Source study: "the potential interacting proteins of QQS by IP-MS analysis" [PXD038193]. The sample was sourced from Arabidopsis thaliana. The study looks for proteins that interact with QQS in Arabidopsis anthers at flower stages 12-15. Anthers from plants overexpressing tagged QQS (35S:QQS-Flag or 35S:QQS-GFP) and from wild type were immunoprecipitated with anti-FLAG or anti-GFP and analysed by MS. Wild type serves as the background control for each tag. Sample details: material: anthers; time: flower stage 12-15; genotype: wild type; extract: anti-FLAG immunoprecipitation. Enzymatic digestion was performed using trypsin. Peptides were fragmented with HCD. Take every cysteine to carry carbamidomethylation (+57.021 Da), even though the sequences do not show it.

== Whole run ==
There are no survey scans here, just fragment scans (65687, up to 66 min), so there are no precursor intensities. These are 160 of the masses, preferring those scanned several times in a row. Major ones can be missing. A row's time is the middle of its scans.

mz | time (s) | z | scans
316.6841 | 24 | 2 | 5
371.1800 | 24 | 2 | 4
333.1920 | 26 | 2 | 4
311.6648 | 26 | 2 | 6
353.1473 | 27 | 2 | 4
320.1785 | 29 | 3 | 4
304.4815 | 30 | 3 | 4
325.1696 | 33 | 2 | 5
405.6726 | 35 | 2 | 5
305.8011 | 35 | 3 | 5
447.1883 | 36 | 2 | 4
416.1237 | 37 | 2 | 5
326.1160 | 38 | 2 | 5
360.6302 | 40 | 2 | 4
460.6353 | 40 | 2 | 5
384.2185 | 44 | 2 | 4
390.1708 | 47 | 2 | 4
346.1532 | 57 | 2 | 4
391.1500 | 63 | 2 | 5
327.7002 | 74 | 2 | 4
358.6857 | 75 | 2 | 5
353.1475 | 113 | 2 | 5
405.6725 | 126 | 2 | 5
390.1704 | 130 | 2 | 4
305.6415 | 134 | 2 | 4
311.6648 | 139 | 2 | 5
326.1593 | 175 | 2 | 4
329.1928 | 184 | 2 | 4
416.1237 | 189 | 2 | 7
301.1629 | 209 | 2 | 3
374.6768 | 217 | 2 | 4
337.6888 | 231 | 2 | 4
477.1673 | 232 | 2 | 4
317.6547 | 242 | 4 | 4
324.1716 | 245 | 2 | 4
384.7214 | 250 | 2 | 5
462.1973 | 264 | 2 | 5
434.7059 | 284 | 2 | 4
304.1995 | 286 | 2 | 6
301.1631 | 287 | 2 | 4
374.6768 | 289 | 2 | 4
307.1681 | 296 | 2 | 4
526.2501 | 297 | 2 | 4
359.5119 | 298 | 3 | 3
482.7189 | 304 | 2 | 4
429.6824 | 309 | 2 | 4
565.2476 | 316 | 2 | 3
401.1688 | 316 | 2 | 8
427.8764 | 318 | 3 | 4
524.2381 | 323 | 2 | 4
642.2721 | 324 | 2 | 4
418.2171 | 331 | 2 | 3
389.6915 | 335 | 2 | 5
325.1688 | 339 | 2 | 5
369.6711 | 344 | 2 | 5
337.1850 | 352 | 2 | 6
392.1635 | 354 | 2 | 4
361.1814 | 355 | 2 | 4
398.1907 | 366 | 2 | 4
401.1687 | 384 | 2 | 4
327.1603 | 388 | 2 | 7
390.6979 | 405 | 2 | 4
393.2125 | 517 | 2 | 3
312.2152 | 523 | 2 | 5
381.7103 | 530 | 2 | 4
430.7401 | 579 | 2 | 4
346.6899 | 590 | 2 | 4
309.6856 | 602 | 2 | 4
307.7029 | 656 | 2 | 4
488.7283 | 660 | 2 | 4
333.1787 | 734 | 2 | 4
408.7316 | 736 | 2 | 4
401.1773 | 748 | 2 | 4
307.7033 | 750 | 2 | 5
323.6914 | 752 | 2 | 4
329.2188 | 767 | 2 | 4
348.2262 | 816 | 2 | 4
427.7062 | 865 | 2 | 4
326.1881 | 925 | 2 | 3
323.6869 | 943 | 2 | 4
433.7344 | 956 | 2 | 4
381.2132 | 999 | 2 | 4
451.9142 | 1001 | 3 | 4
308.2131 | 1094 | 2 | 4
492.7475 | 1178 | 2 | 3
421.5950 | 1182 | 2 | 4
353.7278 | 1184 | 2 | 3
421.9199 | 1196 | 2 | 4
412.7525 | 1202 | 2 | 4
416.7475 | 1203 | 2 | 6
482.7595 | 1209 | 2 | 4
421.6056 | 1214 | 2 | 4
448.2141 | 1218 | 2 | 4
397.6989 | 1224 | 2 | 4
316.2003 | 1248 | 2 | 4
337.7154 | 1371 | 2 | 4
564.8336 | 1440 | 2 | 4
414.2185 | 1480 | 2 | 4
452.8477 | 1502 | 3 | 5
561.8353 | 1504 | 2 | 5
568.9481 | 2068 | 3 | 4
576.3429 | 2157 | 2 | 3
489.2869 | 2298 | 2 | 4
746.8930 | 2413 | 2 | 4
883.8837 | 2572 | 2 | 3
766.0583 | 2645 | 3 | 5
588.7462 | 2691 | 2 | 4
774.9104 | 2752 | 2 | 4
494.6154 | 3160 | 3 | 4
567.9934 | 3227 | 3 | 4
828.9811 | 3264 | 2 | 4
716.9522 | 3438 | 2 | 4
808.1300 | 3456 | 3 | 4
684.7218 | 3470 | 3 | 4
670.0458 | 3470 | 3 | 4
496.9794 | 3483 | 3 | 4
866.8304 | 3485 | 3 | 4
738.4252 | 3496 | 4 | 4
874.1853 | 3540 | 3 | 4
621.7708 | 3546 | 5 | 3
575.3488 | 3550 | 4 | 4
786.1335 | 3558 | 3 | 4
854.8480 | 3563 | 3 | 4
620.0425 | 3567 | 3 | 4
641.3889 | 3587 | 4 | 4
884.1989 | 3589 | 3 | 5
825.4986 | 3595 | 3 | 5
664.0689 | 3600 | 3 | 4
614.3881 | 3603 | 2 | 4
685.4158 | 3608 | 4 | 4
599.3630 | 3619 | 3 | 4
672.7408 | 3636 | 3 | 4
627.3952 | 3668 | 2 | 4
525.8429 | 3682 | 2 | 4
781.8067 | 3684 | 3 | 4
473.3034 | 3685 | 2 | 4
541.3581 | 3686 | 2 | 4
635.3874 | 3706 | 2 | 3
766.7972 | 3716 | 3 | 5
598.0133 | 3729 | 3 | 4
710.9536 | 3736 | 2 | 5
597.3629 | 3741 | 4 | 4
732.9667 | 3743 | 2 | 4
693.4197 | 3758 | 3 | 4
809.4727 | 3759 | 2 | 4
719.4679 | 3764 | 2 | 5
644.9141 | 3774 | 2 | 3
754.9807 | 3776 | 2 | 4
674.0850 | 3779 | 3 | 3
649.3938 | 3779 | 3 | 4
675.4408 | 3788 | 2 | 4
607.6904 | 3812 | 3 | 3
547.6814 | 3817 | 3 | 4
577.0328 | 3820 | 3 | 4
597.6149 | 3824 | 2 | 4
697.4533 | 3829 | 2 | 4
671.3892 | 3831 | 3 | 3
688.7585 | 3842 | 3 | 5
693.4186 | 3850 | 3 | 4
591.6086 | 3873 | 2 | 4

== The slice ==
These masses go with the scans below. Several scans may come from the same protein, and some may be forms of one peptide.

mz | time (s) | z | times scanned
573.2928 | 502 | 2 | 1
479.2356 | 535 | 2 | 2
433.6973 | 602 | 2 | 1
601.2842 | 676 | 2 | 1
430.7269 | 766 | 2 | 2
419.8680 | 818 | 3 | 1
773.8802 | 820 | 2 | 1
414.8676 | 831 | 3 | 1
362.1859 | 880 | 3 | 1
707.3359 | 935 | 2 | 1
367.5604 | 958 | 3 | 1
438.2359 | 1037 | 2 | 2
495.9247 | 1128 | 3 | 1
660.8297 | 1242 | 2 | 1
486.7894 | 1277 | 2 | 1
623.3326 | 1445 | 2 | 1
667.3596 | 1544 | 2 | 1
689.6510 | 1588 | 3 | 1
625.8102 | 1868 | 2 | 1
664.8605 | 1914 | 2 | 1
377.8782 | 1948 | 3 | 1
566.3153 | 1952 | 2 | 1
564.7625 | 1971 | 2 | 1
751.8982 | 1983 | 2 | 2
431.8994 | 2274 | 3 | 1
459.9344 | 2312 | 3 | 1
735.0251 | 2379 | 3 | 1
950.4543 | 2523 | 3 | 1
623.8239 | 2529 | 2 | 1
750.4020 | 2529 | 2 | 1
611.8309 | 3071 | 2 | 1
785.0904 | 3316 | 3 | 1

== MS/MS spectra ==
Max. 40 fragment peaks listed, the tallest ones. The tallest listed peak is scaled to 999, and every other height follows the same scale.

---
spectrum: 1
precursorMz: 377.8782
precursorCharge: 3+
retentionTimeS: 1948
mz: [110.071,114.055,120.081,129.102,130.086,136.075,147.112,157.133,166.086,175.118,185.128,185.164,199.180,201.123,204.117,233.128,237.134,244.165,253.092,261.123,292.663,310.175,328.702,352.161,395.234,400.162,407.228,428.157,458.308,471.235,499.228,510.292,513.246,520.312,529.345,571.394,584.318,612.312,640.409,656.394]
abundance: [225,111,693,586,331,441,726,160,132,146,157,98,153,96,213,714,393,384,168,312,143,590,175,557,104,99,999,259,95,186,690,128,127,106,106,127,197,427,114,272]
Assignment: VHDFIIPYK
Match confidence: 99%
Close rivals: nothing close
Protein: Uncharacterized oxidoreductase At4g09670 (At4g09670, Q9SZ83)
Explained peaks:
147.112	y1
310.175	y2
407.228	y3
204.117	y3^2
520.312	y4
237.134	b2
352.161	b3
499.228	b4
612.312	b5
129.102	y1-H2O
130.086	y1-NH3
471.235	a4
584.318	a5
233.128	PY-CO internal
253.092	HD internal
261.123	PY internal
400.162	HDF internal
513.246	HDFI internal
110.071	imm. H
120.081	imm. F
136.075	imm. Y

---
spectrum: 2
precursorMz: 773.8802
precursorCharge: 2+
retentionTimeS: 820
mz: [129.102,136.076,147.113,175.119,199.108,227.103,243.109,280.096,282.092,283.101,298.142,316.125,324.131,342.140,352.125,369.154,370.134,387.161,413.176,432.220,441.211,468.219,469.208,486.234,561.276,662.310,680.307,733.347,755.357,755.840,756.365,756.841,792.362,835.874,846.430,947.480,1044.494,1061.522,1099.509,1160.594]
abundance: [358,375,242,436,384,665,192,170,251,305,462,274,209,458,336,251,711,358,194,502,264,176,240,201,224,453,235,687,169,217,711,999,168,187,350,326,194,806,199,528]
Assignment: SGNGAVNTLATEGNNK
Match confidence: 99%
Close rivals: nothing close
Protein: Fasciclin-like arabinogalactan protein 2 (FLA2, Q9SU13)
Explained peaks:
147.113	y1
432.220	y4
662.310	y6
733.347	y7
846.430	y8
947.480	y9
1061.522	y10
1160.594	y11
316.125	b4
387.161	b5
486.234	b6
129.102	y1-H2O
1044.494	y10-NH3
369.154	b5-H2O
370.134	b5-NH3
468.219	b6-H2O
469.208	b6-NH3
243.109	NGA internal

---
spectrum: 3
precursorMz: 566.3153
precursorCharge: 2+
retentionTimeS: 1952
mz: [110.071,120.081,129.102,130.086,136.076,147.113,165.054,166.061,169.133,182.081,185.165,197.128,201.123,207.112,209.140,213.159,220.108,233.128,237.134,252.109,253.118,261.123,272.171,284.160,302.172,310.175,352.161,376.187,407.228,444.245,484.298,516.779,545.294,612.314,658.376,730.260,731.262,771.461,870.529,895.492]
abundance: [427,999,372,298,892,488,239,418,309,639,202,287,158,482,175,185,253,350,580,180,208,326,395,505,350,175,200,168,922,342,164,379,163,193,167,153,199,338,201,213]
Same neutral mass as scan 1, in a different charge state and at about the same time. Recurring here: scan 1's b2, b3, b5, y1, y2 and y3.
Assignment: VHDFIIPYK
Match confidence: 99%
Close rivals: nothing close
Protein: Uncharacterized oxidoreductase At4g09670 (At4g09670, Q9SZ83)
Explained peaks:
147.113	y1
310.175	y2
407.228	y3
895.492	y7
516.779	y8^2
237.134	b2
352.161	b3
612.314	b5
129.102	y1-H2O
130.086	y1-NH3
209.140	a2
376.187	DFI internal
110.071	imm. H
120.081	imm. F
136.076	imm. Y
Another precursor seems to contribute: YPVLLTPAEK, 2+, precursor 565.83. Ions: b2 261.123, y4 444.245, y5 545.294, y6 658.376, y7 771.461, y8 870.529

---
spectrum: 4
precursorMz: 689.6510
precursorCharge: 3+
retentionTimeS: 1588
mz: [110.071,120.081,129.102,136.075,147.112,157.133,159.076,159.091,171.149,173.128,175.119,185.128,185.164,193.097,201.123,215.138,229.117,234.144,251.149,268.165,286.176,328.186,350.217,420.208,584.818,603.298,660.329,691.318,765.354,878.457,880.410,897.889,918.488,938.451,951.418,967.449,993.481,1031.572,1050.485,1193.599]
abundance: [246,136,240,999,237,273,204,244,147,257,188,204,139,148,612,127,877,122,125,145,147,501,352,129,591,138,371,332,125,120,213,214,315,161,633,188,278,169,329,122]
Assignment: TGLGGMDNGYTIDHNVESGK at M+2
Match confidence: 45%
Close rivals: TGLGGMDN[+0.9840]GYTIDHNVESGK at M+1 (prob. 10%); none of these (prob. 45%)
The 1 Da shift has two readings: isotope or deamidation.
Protein: Serine/threonine-protein phosphatase 7 (PP7, Q9FN02), if the peptide is right
Explained peaks, taking the likeliest candidate:
147.112	y1
420.208	y4
159.076	b2
129.102	y1-H2O
951.418	b19-NH3^2
110.071	imm. H
136.075	imm. Y

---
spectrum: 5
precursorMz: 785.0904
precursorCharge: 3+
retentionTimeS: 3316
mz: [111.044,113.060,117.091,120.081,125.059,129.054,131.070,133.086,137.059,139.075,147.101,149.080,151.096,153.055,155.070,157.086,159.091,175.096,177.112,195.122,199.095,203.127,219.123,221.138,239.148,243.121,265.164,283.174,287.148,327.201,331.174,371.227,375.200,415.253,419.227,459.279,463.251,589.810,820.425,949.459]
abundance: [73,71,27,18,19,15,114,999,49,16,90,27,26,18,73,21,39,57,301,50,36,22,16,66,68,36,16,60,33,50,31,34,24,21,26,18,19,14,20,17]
Assignment: IPVSSAPPGSWVLIEGVDASIMK
Match confidence: 60%
Close rivals: none of these (prob. 40%)
Protein: 110 kDa U5 small nuclear ribonucleoprotein component CLO (CLO, Q9LNC5) (or a close relative), if the peptide is right
Explained peaks:
820.425	y8
949.459	y9
159.091	imm. W

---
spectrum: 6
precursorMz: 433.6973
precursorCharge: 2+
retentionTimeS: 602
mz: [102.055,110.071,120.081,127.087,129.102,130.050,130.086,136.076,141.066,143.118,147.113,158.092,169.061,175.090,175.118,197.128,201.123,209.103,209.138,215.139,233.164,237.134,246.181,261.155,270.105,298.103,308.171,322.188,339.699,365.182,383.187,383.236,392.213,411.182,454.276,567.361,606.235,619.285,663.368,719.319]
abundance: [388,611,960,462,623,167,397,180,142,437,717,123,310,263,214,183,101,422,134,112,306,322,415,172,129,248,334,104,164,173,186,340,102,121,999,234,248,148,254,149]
Assignment: FLDDDNK
Match confidence: 95%
Close rivals: nothing close
Protein: Rho GDP-dissociation inhibitor 1 (GDI1, Q9SFC6)
Explained peaks:
147.113	y1
719.319	y6
261.155	b2
606.235	b5
129.102	y1-H2O
130.086	y1-NH3
233.164	a2
120.081	imm. F

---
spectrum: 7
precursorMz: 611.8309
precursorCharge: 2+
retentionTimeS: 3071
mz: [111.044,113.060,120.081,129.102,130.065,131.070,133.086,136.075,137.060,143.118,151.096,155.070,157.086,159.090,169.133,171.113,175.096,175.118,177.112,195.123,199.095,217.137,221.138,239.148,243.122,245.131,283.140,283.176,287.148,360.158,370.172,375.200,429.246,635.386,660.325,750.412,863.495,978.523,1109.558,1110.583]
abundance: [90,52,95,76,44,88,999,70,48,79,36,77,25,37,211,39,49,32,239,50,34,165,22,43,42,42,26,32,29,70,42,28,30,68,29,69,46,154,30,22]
Assignment: LMDLDAYLLR
Match confidence: 99%
Close rivals: nothing close
Protein: Cyclin delta-3 (At2g23370, Q8RWU1)
Explained peaks:
175.118	y1
635.386	y5
750.412	y6
863.495	y7
978.523	y8
1109.558	y9
245.131	b2
360.158	b3
217.137	a2
136.075	imm. Y

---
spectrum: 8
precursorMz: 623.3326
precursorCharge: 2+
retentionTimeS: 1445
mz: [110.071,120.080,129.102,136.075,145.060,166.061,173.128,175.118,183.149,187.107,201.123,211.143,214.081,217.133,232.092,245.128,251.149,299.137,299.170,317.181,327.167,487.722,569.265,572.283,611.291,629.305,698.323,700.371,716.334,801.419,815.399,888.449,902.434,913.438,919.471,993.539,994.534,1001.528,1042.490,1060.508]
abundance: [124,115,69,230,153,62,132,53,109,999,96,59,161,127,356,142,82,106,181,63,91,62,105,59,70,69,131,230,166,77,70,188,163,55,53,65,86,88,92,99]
Assignment: FPISTPTAGAQR
Match confidence: 90%
Close rivals: nothing close
Protein: hypothetical protein (AT9943_LOCUS960, A0A7G2DQ29)
Explained peaks:
175.118	y1
700.371	y7
801.419	y8
888.449	y9
1001.528	y10
245.128	b2
217.133	a2
120.080	imm. F

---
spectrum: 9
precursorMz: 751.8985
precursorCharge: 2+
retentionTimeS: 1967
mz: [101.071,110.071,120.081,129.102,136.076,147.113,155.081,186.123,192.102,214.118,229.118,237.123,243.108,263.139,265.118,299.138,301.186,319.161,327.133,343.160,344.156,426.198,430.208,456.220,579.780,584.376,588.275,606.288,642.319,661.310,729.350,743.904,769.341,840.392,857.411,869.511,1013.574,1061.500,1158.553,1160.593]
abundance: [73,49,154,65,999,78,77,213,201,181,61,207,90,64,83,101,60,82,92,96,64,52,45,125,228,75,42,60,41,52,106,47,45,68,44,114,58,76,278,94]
Assignment: NVEFGSPSTPVQIK
Match confidence: 90%
Close rivals: nothing close
Protein: UPF0496 protein At2g18630 (At2g18630, Q56XQ0)
Explained peaks:
147.113	y1
584.376	y5
869.511	y8
214.118	b2
343.160	b3
129.102	y1-H2O
186.123	a2
101.071	imm. Q
120.081	imm. F
Another precursor seems to contribute: YTGGQVYYYPGFQSSVHGDK, 3+, precursor 751.68. Ions: b2 265.118, y3 319.161, y4 456.220, b6 606.288, y6 642.319, y7 729.350, y8 857.411, y10 1061.500, y11 1158.553

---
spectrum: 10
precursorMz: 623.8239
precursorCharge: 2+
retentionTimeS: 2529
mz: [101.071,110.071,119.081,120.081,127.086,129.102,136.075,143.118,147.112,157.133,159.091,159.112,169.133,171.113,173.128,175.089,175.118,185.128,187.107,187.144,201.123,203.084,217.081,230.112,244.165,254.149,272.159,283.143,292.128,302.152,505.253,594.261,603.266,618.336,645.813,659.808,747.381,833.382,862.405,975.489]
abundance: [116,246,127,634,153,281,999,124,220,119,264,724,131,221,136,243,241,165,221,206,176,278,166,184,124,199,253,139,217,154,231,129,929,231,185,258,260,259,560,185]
Assignment: LGTLDELMQAR
Match confidence: 99%
Close rivals: nothing close
Protein: Serine/threonine-protein phosphatase 7 (PP7, Q9FN02)
Explained peaks:
175.118	y1
505.253	y4
618.336	y5
747.381	y6
862.405	y7
975.489	y8
171.113	b2
272.159	b3
254.149	b3-H2O
143.118	a2
244.165	a3
101.071	imm. Q

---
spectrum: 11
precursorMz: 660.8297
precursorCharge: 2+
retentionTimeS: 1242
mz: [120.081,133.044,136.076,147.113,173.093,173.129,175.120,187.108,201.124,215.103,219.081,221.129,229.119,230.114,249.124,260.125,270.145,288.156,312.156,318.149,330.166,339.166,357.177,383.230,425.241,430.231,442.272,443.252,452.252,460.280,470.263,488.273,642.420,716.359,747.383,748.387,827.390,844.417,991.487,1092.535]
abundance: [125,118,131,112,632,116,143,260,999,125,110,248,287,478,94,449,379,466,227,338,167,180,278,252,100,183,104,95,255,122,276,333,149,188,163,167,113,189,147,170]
Assignment: DITFQNTAGPEK
Match confidence: 90%
Close rivals: nothing close
Protein: Probable pectinesterase/pectinesterase inhibitor 44 (PME44, Q9SMY7) (or a close relative)
Explained peaks:
147.113	y1
430.231	y4
716.359	y7
844.417	y8
991.487	y9
1092.535	y10
229.119	b2
330.166	b3
827.390	y8-NH3
312.156	b3-H2O
201.124	a2
230.114	TAG internal
120.081	imm. F

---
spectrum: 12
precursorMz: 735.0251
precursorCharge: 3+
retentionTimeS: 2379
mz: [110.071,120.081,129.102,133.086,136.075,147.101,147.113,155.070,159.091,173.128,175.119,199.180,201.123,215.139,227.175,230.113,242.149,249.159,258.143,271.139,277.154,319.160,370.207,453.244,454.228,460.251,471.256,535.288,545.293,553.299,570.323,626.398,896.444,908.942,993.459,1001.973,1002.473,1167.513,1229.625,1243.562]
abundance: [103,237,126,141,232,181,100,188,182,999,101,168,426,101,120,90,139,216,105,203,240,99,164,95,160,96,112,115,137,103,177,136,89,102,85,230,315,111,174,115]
Assignment: SLGETLANHLTNCGFQSTPR
Match confidence: 90%
Close rivals: nothing close
Protein: Copper-transporting ATPase PAA1, chloroplastic (PAA1, Q9SZC9)
Explained peaks:
175.119	y1
460.251	y4
1167.513	y10
908.942	y16^2
1001.973	y18^2
201.123	b2
258.143	b3
993.459	y18-NH3^2
173.128	a2
110.071	imm. H
120.081	imm. F
1002.473	y18^2+i

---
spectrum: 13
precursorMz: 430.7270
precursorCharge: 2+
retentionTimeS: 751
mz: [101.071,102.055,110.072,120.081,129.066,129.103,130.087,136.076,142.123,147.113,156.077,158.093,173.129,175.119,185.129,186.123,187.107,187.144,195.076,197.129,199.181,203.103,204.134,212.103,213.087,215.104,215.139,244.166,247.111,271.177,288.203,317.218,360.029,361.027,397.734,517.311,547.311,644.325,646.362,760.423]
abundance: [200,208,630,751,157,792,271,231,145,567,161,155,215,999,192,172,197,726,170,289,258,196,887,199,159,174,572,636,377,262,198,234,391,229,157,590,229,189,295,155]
Assignment: [+42.0106]-ATETQIR
Match confidence: 99%
Close rivals: nothing close
Protein: Uncharacterized oxidoreductase At4g09670 (At4g09670, Q9SZ83)
Explained peaks:
175.119	y1
288.203	y2
517.311	y4
646.362	y5
215.104	b2
158.093	y1-NH3
271.177	y2-NH3
187.107	a2
101.071	imm. Q
102.055	imm. E

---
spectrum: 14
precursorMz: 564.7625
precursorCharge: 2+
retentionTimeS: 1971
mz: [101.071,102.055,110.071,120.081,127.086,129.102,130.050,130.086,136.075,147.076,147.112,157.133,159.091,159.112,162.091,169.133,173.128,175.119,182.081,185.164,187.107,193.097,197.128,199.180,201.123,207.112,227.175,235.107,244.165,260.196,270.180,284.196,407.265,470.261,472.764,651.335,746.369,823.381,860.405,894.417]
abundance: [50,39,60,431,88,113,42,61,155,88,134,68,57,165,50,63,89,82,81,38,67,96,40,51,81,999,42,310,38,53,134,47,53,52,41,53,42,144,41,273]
Assignment: SFAGDEDFLK
Match confidence: 99%
Close rivals: nothing close
Protein: Uncharacterized oxidoreductase At4g09670 (At4g09670, Q9SZ83)
Explained peaks:
147.112	y1
260.196	y2
407.265	y3
651.335	y5
823.381	y7
894.417	y8
235.107	b2
129.102	y1-H2O
130.086	y1-NH3
207.112	a2
102.055	imm. E
120.081	imm. F

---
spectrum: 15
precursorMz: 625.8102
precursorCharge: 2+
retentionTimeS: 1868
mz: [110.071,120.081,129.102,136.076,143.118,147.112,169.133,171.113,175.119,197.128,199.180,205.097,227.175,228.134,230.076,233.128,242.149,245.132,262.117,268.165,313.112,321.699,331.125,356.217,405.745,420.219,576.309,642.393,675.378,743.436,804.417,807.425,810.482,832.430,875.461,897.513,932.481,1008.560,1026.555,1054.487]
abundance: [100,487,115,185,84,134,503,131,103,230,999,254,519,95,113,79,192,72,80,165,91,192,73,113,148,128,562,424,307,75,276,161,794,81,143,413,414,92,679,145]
Assignment: PVAMNVTEFDK
Match confidence: 35%
Close rivals: none of these (prob. 65%)
Protein: Uncharacterized oxidoreductase At4g09670 (At4g09670, Q9SZ83), if the peptide is right
Explained peaks:
147.112	y1
1054.487	y9
197.128	b2
268.165	b3
129.102	y1-H2O
169.133	a2
120.081	imm. F

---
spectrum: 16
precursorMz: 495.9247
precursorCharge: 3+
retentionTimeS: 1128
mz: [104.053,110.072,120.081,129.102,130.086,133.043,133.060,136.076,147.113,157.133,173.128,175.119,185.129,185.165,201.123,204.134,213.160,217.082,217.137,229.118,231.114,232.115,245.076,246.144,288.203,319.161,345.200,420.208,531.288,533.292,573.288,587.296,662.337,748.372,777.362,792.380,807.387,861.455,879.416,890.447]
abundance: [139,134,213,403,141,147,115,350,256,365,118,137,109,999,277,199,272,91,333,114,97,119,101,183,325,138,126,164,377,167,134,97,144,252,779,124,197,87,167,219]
Assignment: AKPEEVDSVGADLR
Match confidence: 60%
Close rivals: IACNKYM[+15.9949]VKSAGK (prob. 15%); none of these (prob. 25%)
Another sequence also explains some of the peaks.
Protein: TBCC domain-containing protein 1 (AXX17_At3g52470, A0A178VHF8), if the peptide is right
Explained peaks, taking the likeliest candidate:
175.119	y1
288.203	y2
531.288	y5
319.161	b6-NH3^2

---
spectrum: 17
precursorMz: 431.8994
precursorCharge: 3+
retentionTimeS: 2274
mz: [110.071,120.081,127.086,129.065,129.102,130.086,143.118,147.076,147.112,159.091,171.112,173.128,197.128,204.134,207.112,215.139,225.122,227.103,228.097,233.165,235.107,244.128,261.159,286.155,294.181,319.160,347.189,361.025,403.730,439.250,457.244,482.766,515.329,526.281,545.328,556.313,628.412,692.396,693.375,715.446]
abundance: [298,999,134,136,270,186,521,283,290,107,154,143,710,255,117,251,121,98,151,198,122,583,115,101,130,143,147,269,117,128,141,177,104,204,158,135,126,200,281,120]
Assignment: ELSSALHVYFK
Match confidence: 99%
Close rivals: nothing close
Protein: TBCC domain-containing protein 1 (AXX17_At3g52470, A0A178VHF8)
Explained peaks:
147.112	y1
294.181	y2
457.244	y3
556.313	y4
693.375	y5
347.189	y5^2
403.730	y6^2
439.250	y7^2
482.766	y8^2
526.281	y9^2
129.102	y1-H2O
130.086	y1-NH3
225.122	b2-H2O
215.139	a2
110.071	imm. H
120.081	imm. F

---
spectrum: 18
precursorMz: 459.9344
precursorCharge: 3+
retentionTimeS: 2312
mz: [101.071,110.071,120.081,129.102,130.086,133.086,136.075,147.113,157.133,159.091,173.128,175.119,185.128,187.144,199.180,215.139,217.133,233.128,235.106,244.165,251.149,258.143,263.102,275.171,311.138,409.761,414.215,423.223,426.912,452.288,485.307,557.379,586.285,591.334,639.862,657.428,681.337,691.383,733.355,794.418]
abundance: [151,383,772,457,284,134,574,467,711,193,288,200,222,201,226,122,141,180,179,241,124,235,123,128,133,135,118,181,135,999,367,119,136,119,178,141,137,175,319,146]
Assignment: VPFEHGLLPIQK
Match confidence: 90%
Close rivals: nothing close
Protein: a variant or close relative of TBCC domain-containing protein 1 (AXX17_At3g52470, A0A178VHF8)
Explained peaks:
147.113	y1
275.171	y2
485.307	y4
591.334	y10^2
639.862	y11^2
426.912	y11^3
129.102	y1-H2O
130.086	y1-NH3
258.143	y2-NH3
452.288	LPIQ internal
681.337	PFEHGL internal
101.071	imm. Q
110.071	imm. H
120.081	imm. F

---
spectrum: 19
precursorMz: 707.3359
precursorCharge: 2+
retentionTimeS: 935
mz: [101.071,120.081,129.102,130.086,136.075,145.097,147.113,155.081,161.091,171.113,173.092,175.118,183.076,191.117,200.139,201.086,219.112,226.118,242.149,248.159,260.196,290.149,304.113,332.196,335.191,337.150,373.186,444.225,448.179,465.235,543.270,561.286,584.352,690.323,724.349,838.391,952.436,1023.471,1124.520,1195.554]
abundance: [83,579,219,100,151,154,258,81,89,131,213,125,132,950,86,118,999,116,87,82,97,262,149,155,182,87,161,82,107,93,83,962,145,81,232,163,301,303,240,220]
Assignment: AFATANNYPESTK
Match confidence: 99%
Close rivals: nothing close
Protein: Uncharacterized oxidoreductase At4g09670 (At4g09670, Q9SZ83)
Explained peaks:
147.113	y1
248.159	y2
335.191	y3
561.286	y5
724.349	y6
838.391	y7
952.436	y8
1023.471	y9
1124.520	y10
1195.554	y11
219.112	b2
290.149	b3
690.323	b7
129.102	y1-H2O
130.086	y1-NH3
543.270	y5-H2O
373.186	b4-H2O
444.225	b5-H2O
191.117	a2
145.097	AT-CO internal
155.081	AT-H2O internal
173.092	AT internal
120.081	imm. F
136.075	imm. Y

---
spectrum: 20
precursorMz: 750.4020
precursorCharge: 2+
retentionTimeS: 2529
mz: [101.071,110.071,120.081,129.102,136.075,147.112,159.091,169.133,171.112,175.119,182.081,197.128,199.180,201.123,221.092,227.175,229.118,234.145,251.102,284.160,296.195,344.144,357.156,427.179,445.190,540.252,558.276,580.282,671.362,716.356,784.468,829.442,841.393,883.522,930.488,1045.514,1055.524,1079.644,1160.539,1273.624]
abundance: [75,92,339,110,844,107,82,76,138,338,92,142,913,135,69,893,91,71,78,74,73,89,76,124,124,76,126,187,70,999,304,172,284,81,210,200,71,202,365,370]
Assignment: ILLDDTLPTEVDR
Match confidence: 99%
Close rivals: nothing close
Protein: 110 kDa U5 small nuclear ribonucleoprotein component CLO (CLO, Q9LNC5) (or a close relative)
Explained peaks:
175.119	y1
716.356	y6
829.442	y7
930.488	y8
1045.514	y9
1160.539	y10
1273.624	y11
227.175	b2
671.362	b6
199.180	a2
201.123	LD-CO internal
229.118	LD internal
344.144	LDD internal
445.190	LDDT internal

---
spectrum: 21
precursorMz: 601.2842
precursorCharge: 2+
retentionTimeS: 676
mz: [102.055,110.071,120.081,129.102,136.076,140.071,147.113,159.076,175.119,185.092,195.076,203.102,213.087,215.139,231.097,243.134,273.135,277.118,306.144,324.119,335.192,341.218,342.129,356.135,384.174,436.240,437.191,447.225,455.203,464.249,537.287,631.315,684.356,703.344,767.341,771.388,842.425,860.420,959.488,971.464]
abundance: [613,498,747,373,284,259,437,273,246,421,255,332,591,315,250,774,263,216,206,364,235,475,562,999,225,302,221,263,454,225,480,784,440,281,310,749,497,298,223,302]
Assignment: ETEASFTTSTK
Match confidence: 99%
Close rivals: nothing close
Protein: Uncharacterized oxidoreductase At4g09670 (At4g09670, Q9SZ83)
Explained peaks:
147.113	y1
335.192	y3
436.240	y4
537.287	y5
684.356	y6
771.388	y7
842.425	y8
971.464	y9
231.097	b2
129.102	y1-H2O
213.087	b2-H2O
342.129	b3-H2O
102.055	a1
203.102	a2
159.076	AS internal
306.144	ASF internal
120.081	imm. F

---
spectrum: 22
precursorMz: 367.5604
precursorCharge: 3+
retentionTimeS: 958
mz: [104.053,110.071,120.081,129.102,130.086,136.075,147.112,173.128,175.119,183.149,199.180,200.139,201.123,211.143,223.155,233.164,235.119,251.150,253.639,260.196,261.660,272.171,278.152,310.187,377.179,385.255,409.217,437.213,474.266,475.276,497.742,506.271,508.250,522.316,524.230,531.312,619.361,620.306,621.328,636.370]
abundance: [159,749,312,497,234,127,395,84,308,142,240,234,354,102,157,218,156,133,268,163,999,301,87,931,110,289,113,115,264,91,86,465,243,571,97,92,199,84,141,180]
Assignment: KTQLVVDAVK
Match confidence: 60%
Close rivals: none of these (prob. 40%)
Protein: Uncharacterized oxidoreductase At4g09670 (At4g09670, Q9SZ83), if the peptide is right
Explained peaks:
147.112	y1
531.312	y5
129.102	y1-H2O
130.086	y1-NH3

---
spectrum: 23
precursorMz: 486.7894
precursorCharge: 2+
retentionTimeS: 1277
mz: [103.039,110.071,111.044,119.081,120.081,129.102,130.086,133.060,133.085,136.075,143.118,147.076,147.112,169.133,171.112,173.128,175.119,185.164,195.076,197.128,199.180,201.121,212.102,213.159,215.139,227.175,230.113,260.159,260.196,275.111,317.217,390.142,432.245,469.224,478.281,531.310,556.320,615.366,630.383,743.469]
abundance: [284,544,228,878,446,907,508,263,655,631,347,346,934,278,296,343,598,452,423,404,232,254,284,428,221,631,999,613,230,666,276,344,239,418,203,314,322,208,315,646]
Assignment: TQLVVDAVK
Match confidence: 99%
Close rivals: nothing close
Protein: Uncharacterized oxidoreductase At4g09670 (At4g09670, Q9SZ83)
Explained peaks:
147.112	y1
317.217	y3
432.245	y4
531.310	y5
630.383	y6
743.469	y7
230.113	b2
129.102	y1-H2O
130.086	y1-NH3
212.102	b2-H2O
478.281	p-NH3^2

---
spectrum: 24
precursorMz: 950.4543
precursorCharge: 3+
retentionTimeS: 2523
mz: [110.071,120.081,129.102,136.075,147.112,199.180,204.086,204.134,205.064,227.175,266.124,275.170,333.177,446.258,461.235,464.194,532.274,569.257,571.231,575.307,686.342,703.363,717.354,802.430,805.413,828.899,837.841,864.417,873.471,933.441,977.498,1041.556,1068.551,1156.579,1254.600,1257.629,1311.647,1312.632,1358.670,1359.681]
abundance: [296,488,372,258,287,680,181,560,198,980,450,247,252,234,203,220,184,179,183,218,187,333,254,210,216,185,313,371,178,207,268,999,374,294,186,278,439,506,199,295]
Assignment: ILVEEDVSKPEECSQEIFNAAGEAGK
Match confidence: 90%
Close rivals: nothing close
Protein: Cyclin delta-3 (At2g23370, Q8RWU1)
Explained peaks:
147.112	y1
204.134	y2
275.170	y3
461.235	y5
532.274	y6
717.354	y8
864.417	y9
977.498	y10
227.175	b2
129.102	y1-H2O
199.180	a2
120.081	imm. F
Another precursor seems to contribute: GM[+15.9949]FGMTTDPAAVQELEGK, 2+, precursor 949.44. Ions: b2 205.064, y3 333.177, y4 446.258, y6 703.363, y7 802.430, y8 873.471, y10 1041.556, y11 1156.579, y12 1257.629, y13 1358.670

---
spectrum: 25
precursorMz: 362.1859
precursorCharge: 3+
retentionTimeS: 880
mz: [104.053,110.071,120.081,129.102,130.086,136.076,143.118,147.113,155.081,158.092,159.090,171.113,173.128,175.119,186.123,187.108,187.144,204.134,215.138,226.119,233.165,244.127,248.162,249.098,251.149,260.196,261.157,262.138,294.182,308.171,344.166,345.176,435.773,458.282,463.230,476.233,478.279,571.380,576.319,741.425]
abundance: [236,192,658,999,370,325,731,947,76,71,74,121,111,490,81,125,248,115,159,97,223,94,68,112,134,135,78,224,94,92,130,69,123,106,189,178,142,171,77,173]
Assignment: LHGVAMDVDK
Match confidence: 99%
Close rivals: nothing close
Protein: 110 kDa U5 small nuclear ribonucleoprotein component CLO (CLO, Q9LNC5) (or a close relative)
Explained peaks:
147.113	y1
262.138	y2
476.233	y4
251.149	b2
308.171	b3
478.279	b5
129.102	y1-H2O
130.086	y1-NH3
244.127	y2-H2O
104.053	imm. M
110.071	imm. H

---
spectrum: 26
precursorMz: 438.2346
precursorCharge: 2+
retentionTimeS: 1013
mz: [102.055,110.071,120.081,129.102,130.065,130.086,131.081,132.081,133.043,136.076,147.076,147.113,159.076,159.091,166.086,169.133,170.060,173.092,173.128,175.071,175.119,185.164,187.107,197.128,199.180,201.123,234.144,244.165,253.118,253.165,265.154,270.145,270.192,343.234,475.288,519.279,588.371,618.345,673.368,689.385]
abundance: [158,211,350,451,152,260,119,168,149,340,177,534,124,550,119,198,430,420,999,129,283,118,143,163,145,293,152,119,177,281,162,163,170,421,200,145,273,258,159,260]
Assignment: WAVTAAEK
Match confidence: 99%
Close rivals: nothing close
Protein: a variant or close relative of Uncharacterized oxidoreductase At4g09670 (At4g09670, Q9SZ83)
Explained peaks:
147.113	y1
519.279	y5
618.345	y6
689.385	y7
129.102	y1-H2O
130.086	y1-NH3
102.055	imm. E
159.091	imm. W

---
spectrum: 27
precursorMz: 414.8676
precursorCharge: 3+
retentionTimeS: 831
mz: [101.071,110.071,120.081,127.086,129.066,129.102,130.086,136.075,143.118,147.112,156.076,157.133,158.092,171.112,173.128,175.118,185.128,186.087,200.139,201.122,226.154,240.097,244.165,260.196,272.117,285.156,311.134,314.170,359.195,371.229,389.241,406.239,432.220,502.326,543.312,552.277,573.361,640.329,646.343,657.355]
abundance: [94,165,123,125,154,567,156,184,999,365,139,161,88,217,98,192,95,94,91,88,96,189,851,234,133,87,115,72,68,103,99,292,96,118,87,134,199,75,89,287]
Assignment: AMAEEALHASGR
Match confidence: 60%
Close rivals: QGHVTVTCDPK at M+1 (prob. 10%); none of these (prob. 30%)
Another sequence also explains some of the peaks.
Protein: Protein kinase superfamily protein (At4g24810, F4JRQ4), if the peptide is right
Explained peaks, taking the likeliest candidate:
175.118	y1
158.092	y1-NH3
110.071	imm. H

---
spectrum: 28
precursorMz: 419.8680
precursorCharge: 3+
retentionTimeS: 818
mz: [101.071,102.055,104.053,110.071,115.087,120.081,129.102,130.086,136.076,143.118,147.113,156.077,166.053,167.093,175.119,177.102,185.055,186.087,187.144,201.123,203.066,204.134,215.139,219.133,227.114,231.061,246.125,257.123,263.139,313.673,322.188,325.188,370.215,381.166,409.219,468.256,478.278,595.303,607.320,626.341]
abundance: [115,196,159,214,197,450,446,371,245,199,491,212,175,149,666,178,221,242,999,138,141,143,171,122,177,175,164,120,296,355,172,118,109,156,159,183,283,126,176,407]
Assignment: AAMETAEELHR
Match confidence: 55%
Close rivals: DDSFLSNSMIK at M+1 (prob. 5%); none of these (prob. 40%)
Another sequence also explains some of the peaks.
Protein: hypothetical protein (At1g13690, A0A178WKP3), if the peptide is right
Explained peaks, taking the likeliest candidate:
175.119	y1
115.087	a2
246.125	a3
102.055	imm. E
104.053	imm. M
110.071	imm. H

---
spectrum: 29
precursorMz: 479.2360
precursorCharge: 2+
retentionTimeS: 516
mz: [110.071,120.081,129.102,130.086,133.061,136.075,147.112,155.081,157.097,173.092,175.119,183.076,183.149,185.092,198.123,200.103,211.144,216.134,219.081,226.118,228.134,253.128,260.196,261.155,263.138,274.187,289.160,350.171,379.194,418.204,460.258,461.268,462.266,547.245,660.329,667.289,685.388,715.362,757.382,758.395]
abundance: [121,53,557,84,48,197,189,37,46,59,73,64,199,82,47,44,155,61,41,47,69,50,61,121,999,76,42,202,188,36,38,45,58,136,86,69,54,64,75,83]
Assignment: EAPLEENR
Match confidence: 99%
Close rivals: nothing close
Protein: TBCC domain-containing protein 1 (AXX17_At3g52470, A0A178VHF8)
Explained peaks:
175.119	y1
289.160	y2
418.204	y3
547.245	y4
660.329	y5
757.382	y6
379.194	y6^2
183.076	b2-H2O
173.092	a2

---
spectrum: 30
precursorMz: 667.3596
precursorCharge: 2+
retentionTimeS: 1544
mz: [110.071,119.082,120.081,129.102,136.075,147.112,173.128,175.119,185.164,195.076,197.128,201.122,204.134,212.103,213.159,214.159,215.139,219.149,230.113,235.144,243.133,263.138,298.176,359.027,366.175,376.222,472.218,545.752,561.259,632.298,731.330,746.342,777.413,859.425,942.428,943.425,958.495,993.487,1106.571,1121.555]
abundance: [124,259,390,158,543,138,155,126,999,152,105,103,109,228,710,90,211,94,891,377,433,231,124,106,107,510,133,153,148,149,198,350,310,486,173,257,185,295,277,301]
Assignment: VIYVLNANQDGK
Match confidence: 99%
Close rivals: nothing close
Protein: N-(5'-phosphoribosyl)anthranilate isomerase 1, chloroplastic (PAI1, Q42440) (or a close relative)
Explained peaks:
147.112	y1
204.134	y2
561.259	y5
632.298	y6
746.342	y7
859.425	y8
958.495	y9
1121.555	y10
213.159	b2
376.222	b3
129.102	y1-H2O
185.164	a2
235.144	YV-CO internal
263.138	YV internal
136.075	imm. Y

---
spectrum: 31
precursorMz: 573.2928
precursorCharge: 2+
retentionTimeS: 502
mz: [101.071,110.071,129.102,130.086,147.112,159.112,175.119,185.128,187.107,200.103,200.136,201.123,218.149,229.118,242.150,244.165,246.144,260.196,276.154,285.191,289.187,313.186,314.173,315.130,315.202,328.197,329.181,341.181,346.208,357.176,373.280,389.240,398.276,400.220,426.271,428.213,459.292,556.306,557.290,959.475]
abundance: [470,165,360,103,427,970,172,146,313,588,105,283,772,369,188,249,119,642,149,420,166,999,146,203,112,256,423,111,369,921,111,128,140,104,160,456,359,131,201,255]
Assignment: SVSNTENVAPK
Match confidence: 99%
Close rivals: nothing close
Protein: N-(5'-phosphoribosyl)anthranilate isomerase 1, chloroplastic (PAI1, Q42440) (or a close relative)
Explained peaks:
147.112	y1
244.165	y2
315.202	y3
329.181	y6^2
959.475	y9
187.107	b2
129.102	y1-H2O
130.086	y1-NH3
428.213	y8-NH3^2
159.112	a2
246.144	a3

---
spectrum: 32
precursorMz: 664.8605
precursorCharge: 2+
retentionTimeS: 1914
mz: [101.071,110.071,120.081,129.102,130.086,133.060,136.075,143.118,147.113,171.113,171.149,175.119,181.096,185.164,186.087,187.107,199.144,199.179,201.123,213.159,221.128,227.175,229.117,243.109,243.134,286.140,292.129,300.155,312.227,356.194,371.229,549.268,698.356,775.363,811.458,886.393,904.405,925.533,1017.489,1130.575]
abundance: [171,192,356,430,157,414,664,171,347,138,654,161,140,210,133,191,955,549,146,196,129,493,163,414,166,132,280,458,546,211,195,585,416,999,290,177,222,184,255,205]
Assignment: VVLLEPEPSSMK
Match confidence: 99%
Close rivals: nothing close
Protein: Serine/threonine-protein phosphatase 7 (PP7, Q9FN02)
Explained peaks:
147.113	y1
549.268	y5
775.363	y7
904.405	y8
1017.489	y9
1130.575	y10
199.144	b2
312.227	b3
129.102	y1-H2O
130.086	y1-NH3
886.393	y8-H2O
171.149	a2

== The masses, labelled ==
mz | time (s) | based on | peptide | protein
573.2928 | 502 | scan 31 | SVSNTENVAPK | PAI1 (or a close relative)
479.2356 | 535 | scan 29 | EAPLEENR | TBCC domain-containing protein 1 (A0A178VHF8)
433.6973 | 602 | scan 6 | FLDDDNK | GDI1
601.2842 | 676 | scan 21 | ETEASFTTSTK | At4g09670
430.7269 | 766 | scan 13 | [+42.0106]-ATETQIR | At4g09670
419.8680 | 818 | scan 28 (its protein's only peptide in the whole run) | AAMETAEELHR (uncertain) | hypothetical protein (A0A178WKP3), if the peptide is right (rests on one peptide)
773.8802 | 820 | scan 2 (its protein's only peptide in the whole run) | SGNGAVNTLATEGNNK | FLA2 (rests on one peptide)
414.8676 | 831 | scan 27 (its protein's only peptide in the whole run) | AMAEEALHASGR (uncertain) | Protein kinase superfamily protein (F4JRQ4), if the peptide is right (rests on one peptide)
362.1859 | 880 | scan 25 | LHGVAMDVDK | CLO (or a close relative)
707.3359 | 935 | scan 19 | AFATANNYPESTK | At4g09670
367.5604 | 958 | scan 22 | KTQLVVDAVK (uncertain) | At4g09670, if the peptide is right
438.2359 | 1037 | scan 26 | WAVTAAEK | a variant or close relative of At4g09670
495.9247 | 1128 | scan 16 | AKPEEVDSVGADLR (uncertain) | TBCC domain-containing protein 1 (A0A178VHF8), if the peptide is right
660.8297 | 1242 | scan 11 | DITFQNTAGPEK | PME44 (or a close relative)
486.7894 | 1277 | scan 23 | TQLVVDAVK | At4g09670
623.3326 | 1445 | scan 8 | FPISTPTAGAQR | hypothetical protein (A0A7G2DQ29)
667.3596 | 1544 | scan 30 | VIYVLNANQDGK | PAI1 (or a close relative)
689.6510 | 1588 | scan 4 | TGLGGMDNGYTIDHNVESGK at M+2 (only a guess) | PP7, if the peptide is right
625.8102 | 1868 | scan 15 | PVAMNVTEFDK (only a guess) | At4g09670, if the peptide is right
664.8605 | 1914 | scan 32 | VVLLEPEPSSMK | PP7
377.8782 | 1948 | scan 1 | VHDFIIPYK | At4g09670
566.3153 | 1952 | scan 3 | VHDFIIPYK | At4g09670
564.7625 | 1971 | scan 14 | SFAGDEDFLK | At4g09670
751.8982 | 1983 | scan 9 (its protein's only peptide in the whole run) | NVEFGSPSTPVQIK | At2g18630 (rests on one peptide)
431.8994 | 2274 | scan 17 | ELSSALHVYFK | TBCC domain-containing protein 1 (A0A178VHF8)
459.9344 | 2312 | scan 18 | VPFEHGLLPIQK | a variant or close relative of TBCC domain-containing protein 1 (A0A178VHF8)
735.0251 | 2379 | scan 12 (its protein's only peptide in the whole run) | SLGETLANHLTNCGFQSTPR | PAA1 (rests on one peptide)
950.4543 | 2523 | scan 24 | ILVEEDVSKPEECSQEIFNAAGEAGK | Cyclin delta-3 (Q8RWU1)
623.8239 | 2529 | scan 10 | LGTLDELMQAR | PP7
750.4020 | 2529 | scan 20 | ILLDDTLPTEVDR | CLO (or a close relative)
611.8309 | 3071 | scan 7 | LMDLDAYLLR | Cyclin delta-3 (Q8RWU1)
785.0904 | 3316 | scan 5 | IPVSSAPPGSWVLIEGVDASIMK (uncertain) | CLO (or a close relative), if the peptide is right

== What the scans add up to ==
- Scans 1, 3, 13, 14, 19, 21, 23 and 26: 7 peptides of Uncharacterized oxidoreductase At4g09670 (At4g09670, Q9SZ83) or of its close relatives. Scans 15 and 22 may belong here too.
- Scans 7 and 24: 2 peptides of Cyclin delta-3 (At2g23370, Q8RWU1). These scans cover residues 129-154 and 167-176 of its 340 residues.
- Scans 10 and 32: 2 peptides of Serine/threonine-protein phosphatase 7 (PP7, Q9FN02). These scans cover residues 219-241 of its 413 residues. Scan 4 may belong here too.
- Scans 17, 18 and 29: 3 peptides of TBCC domain-containing protein 1 (AXX17_At3g52470, A0A178VHF8) or of its close relatives. Scan 16 may belong here too.
- Scans 20 and 25: 2 peptides of 110 kDa U5 small nuclear ribonucleoprotein component CLO (CLO, Q9LNC5). These scans cover residues 343-352 and 758-770 of its 987 residues. Each could also come from a close relative. Scan 5 may belong here too.
- Scans 30 and 31: 2 peptides of N-(5'-phosphoribosyl)anthranilate isomerase 1, chloroplastic (PAI1, Q42440). These scans cover residues 47-57 and 165-176 of its 275 residues. Each could also come from a close relative.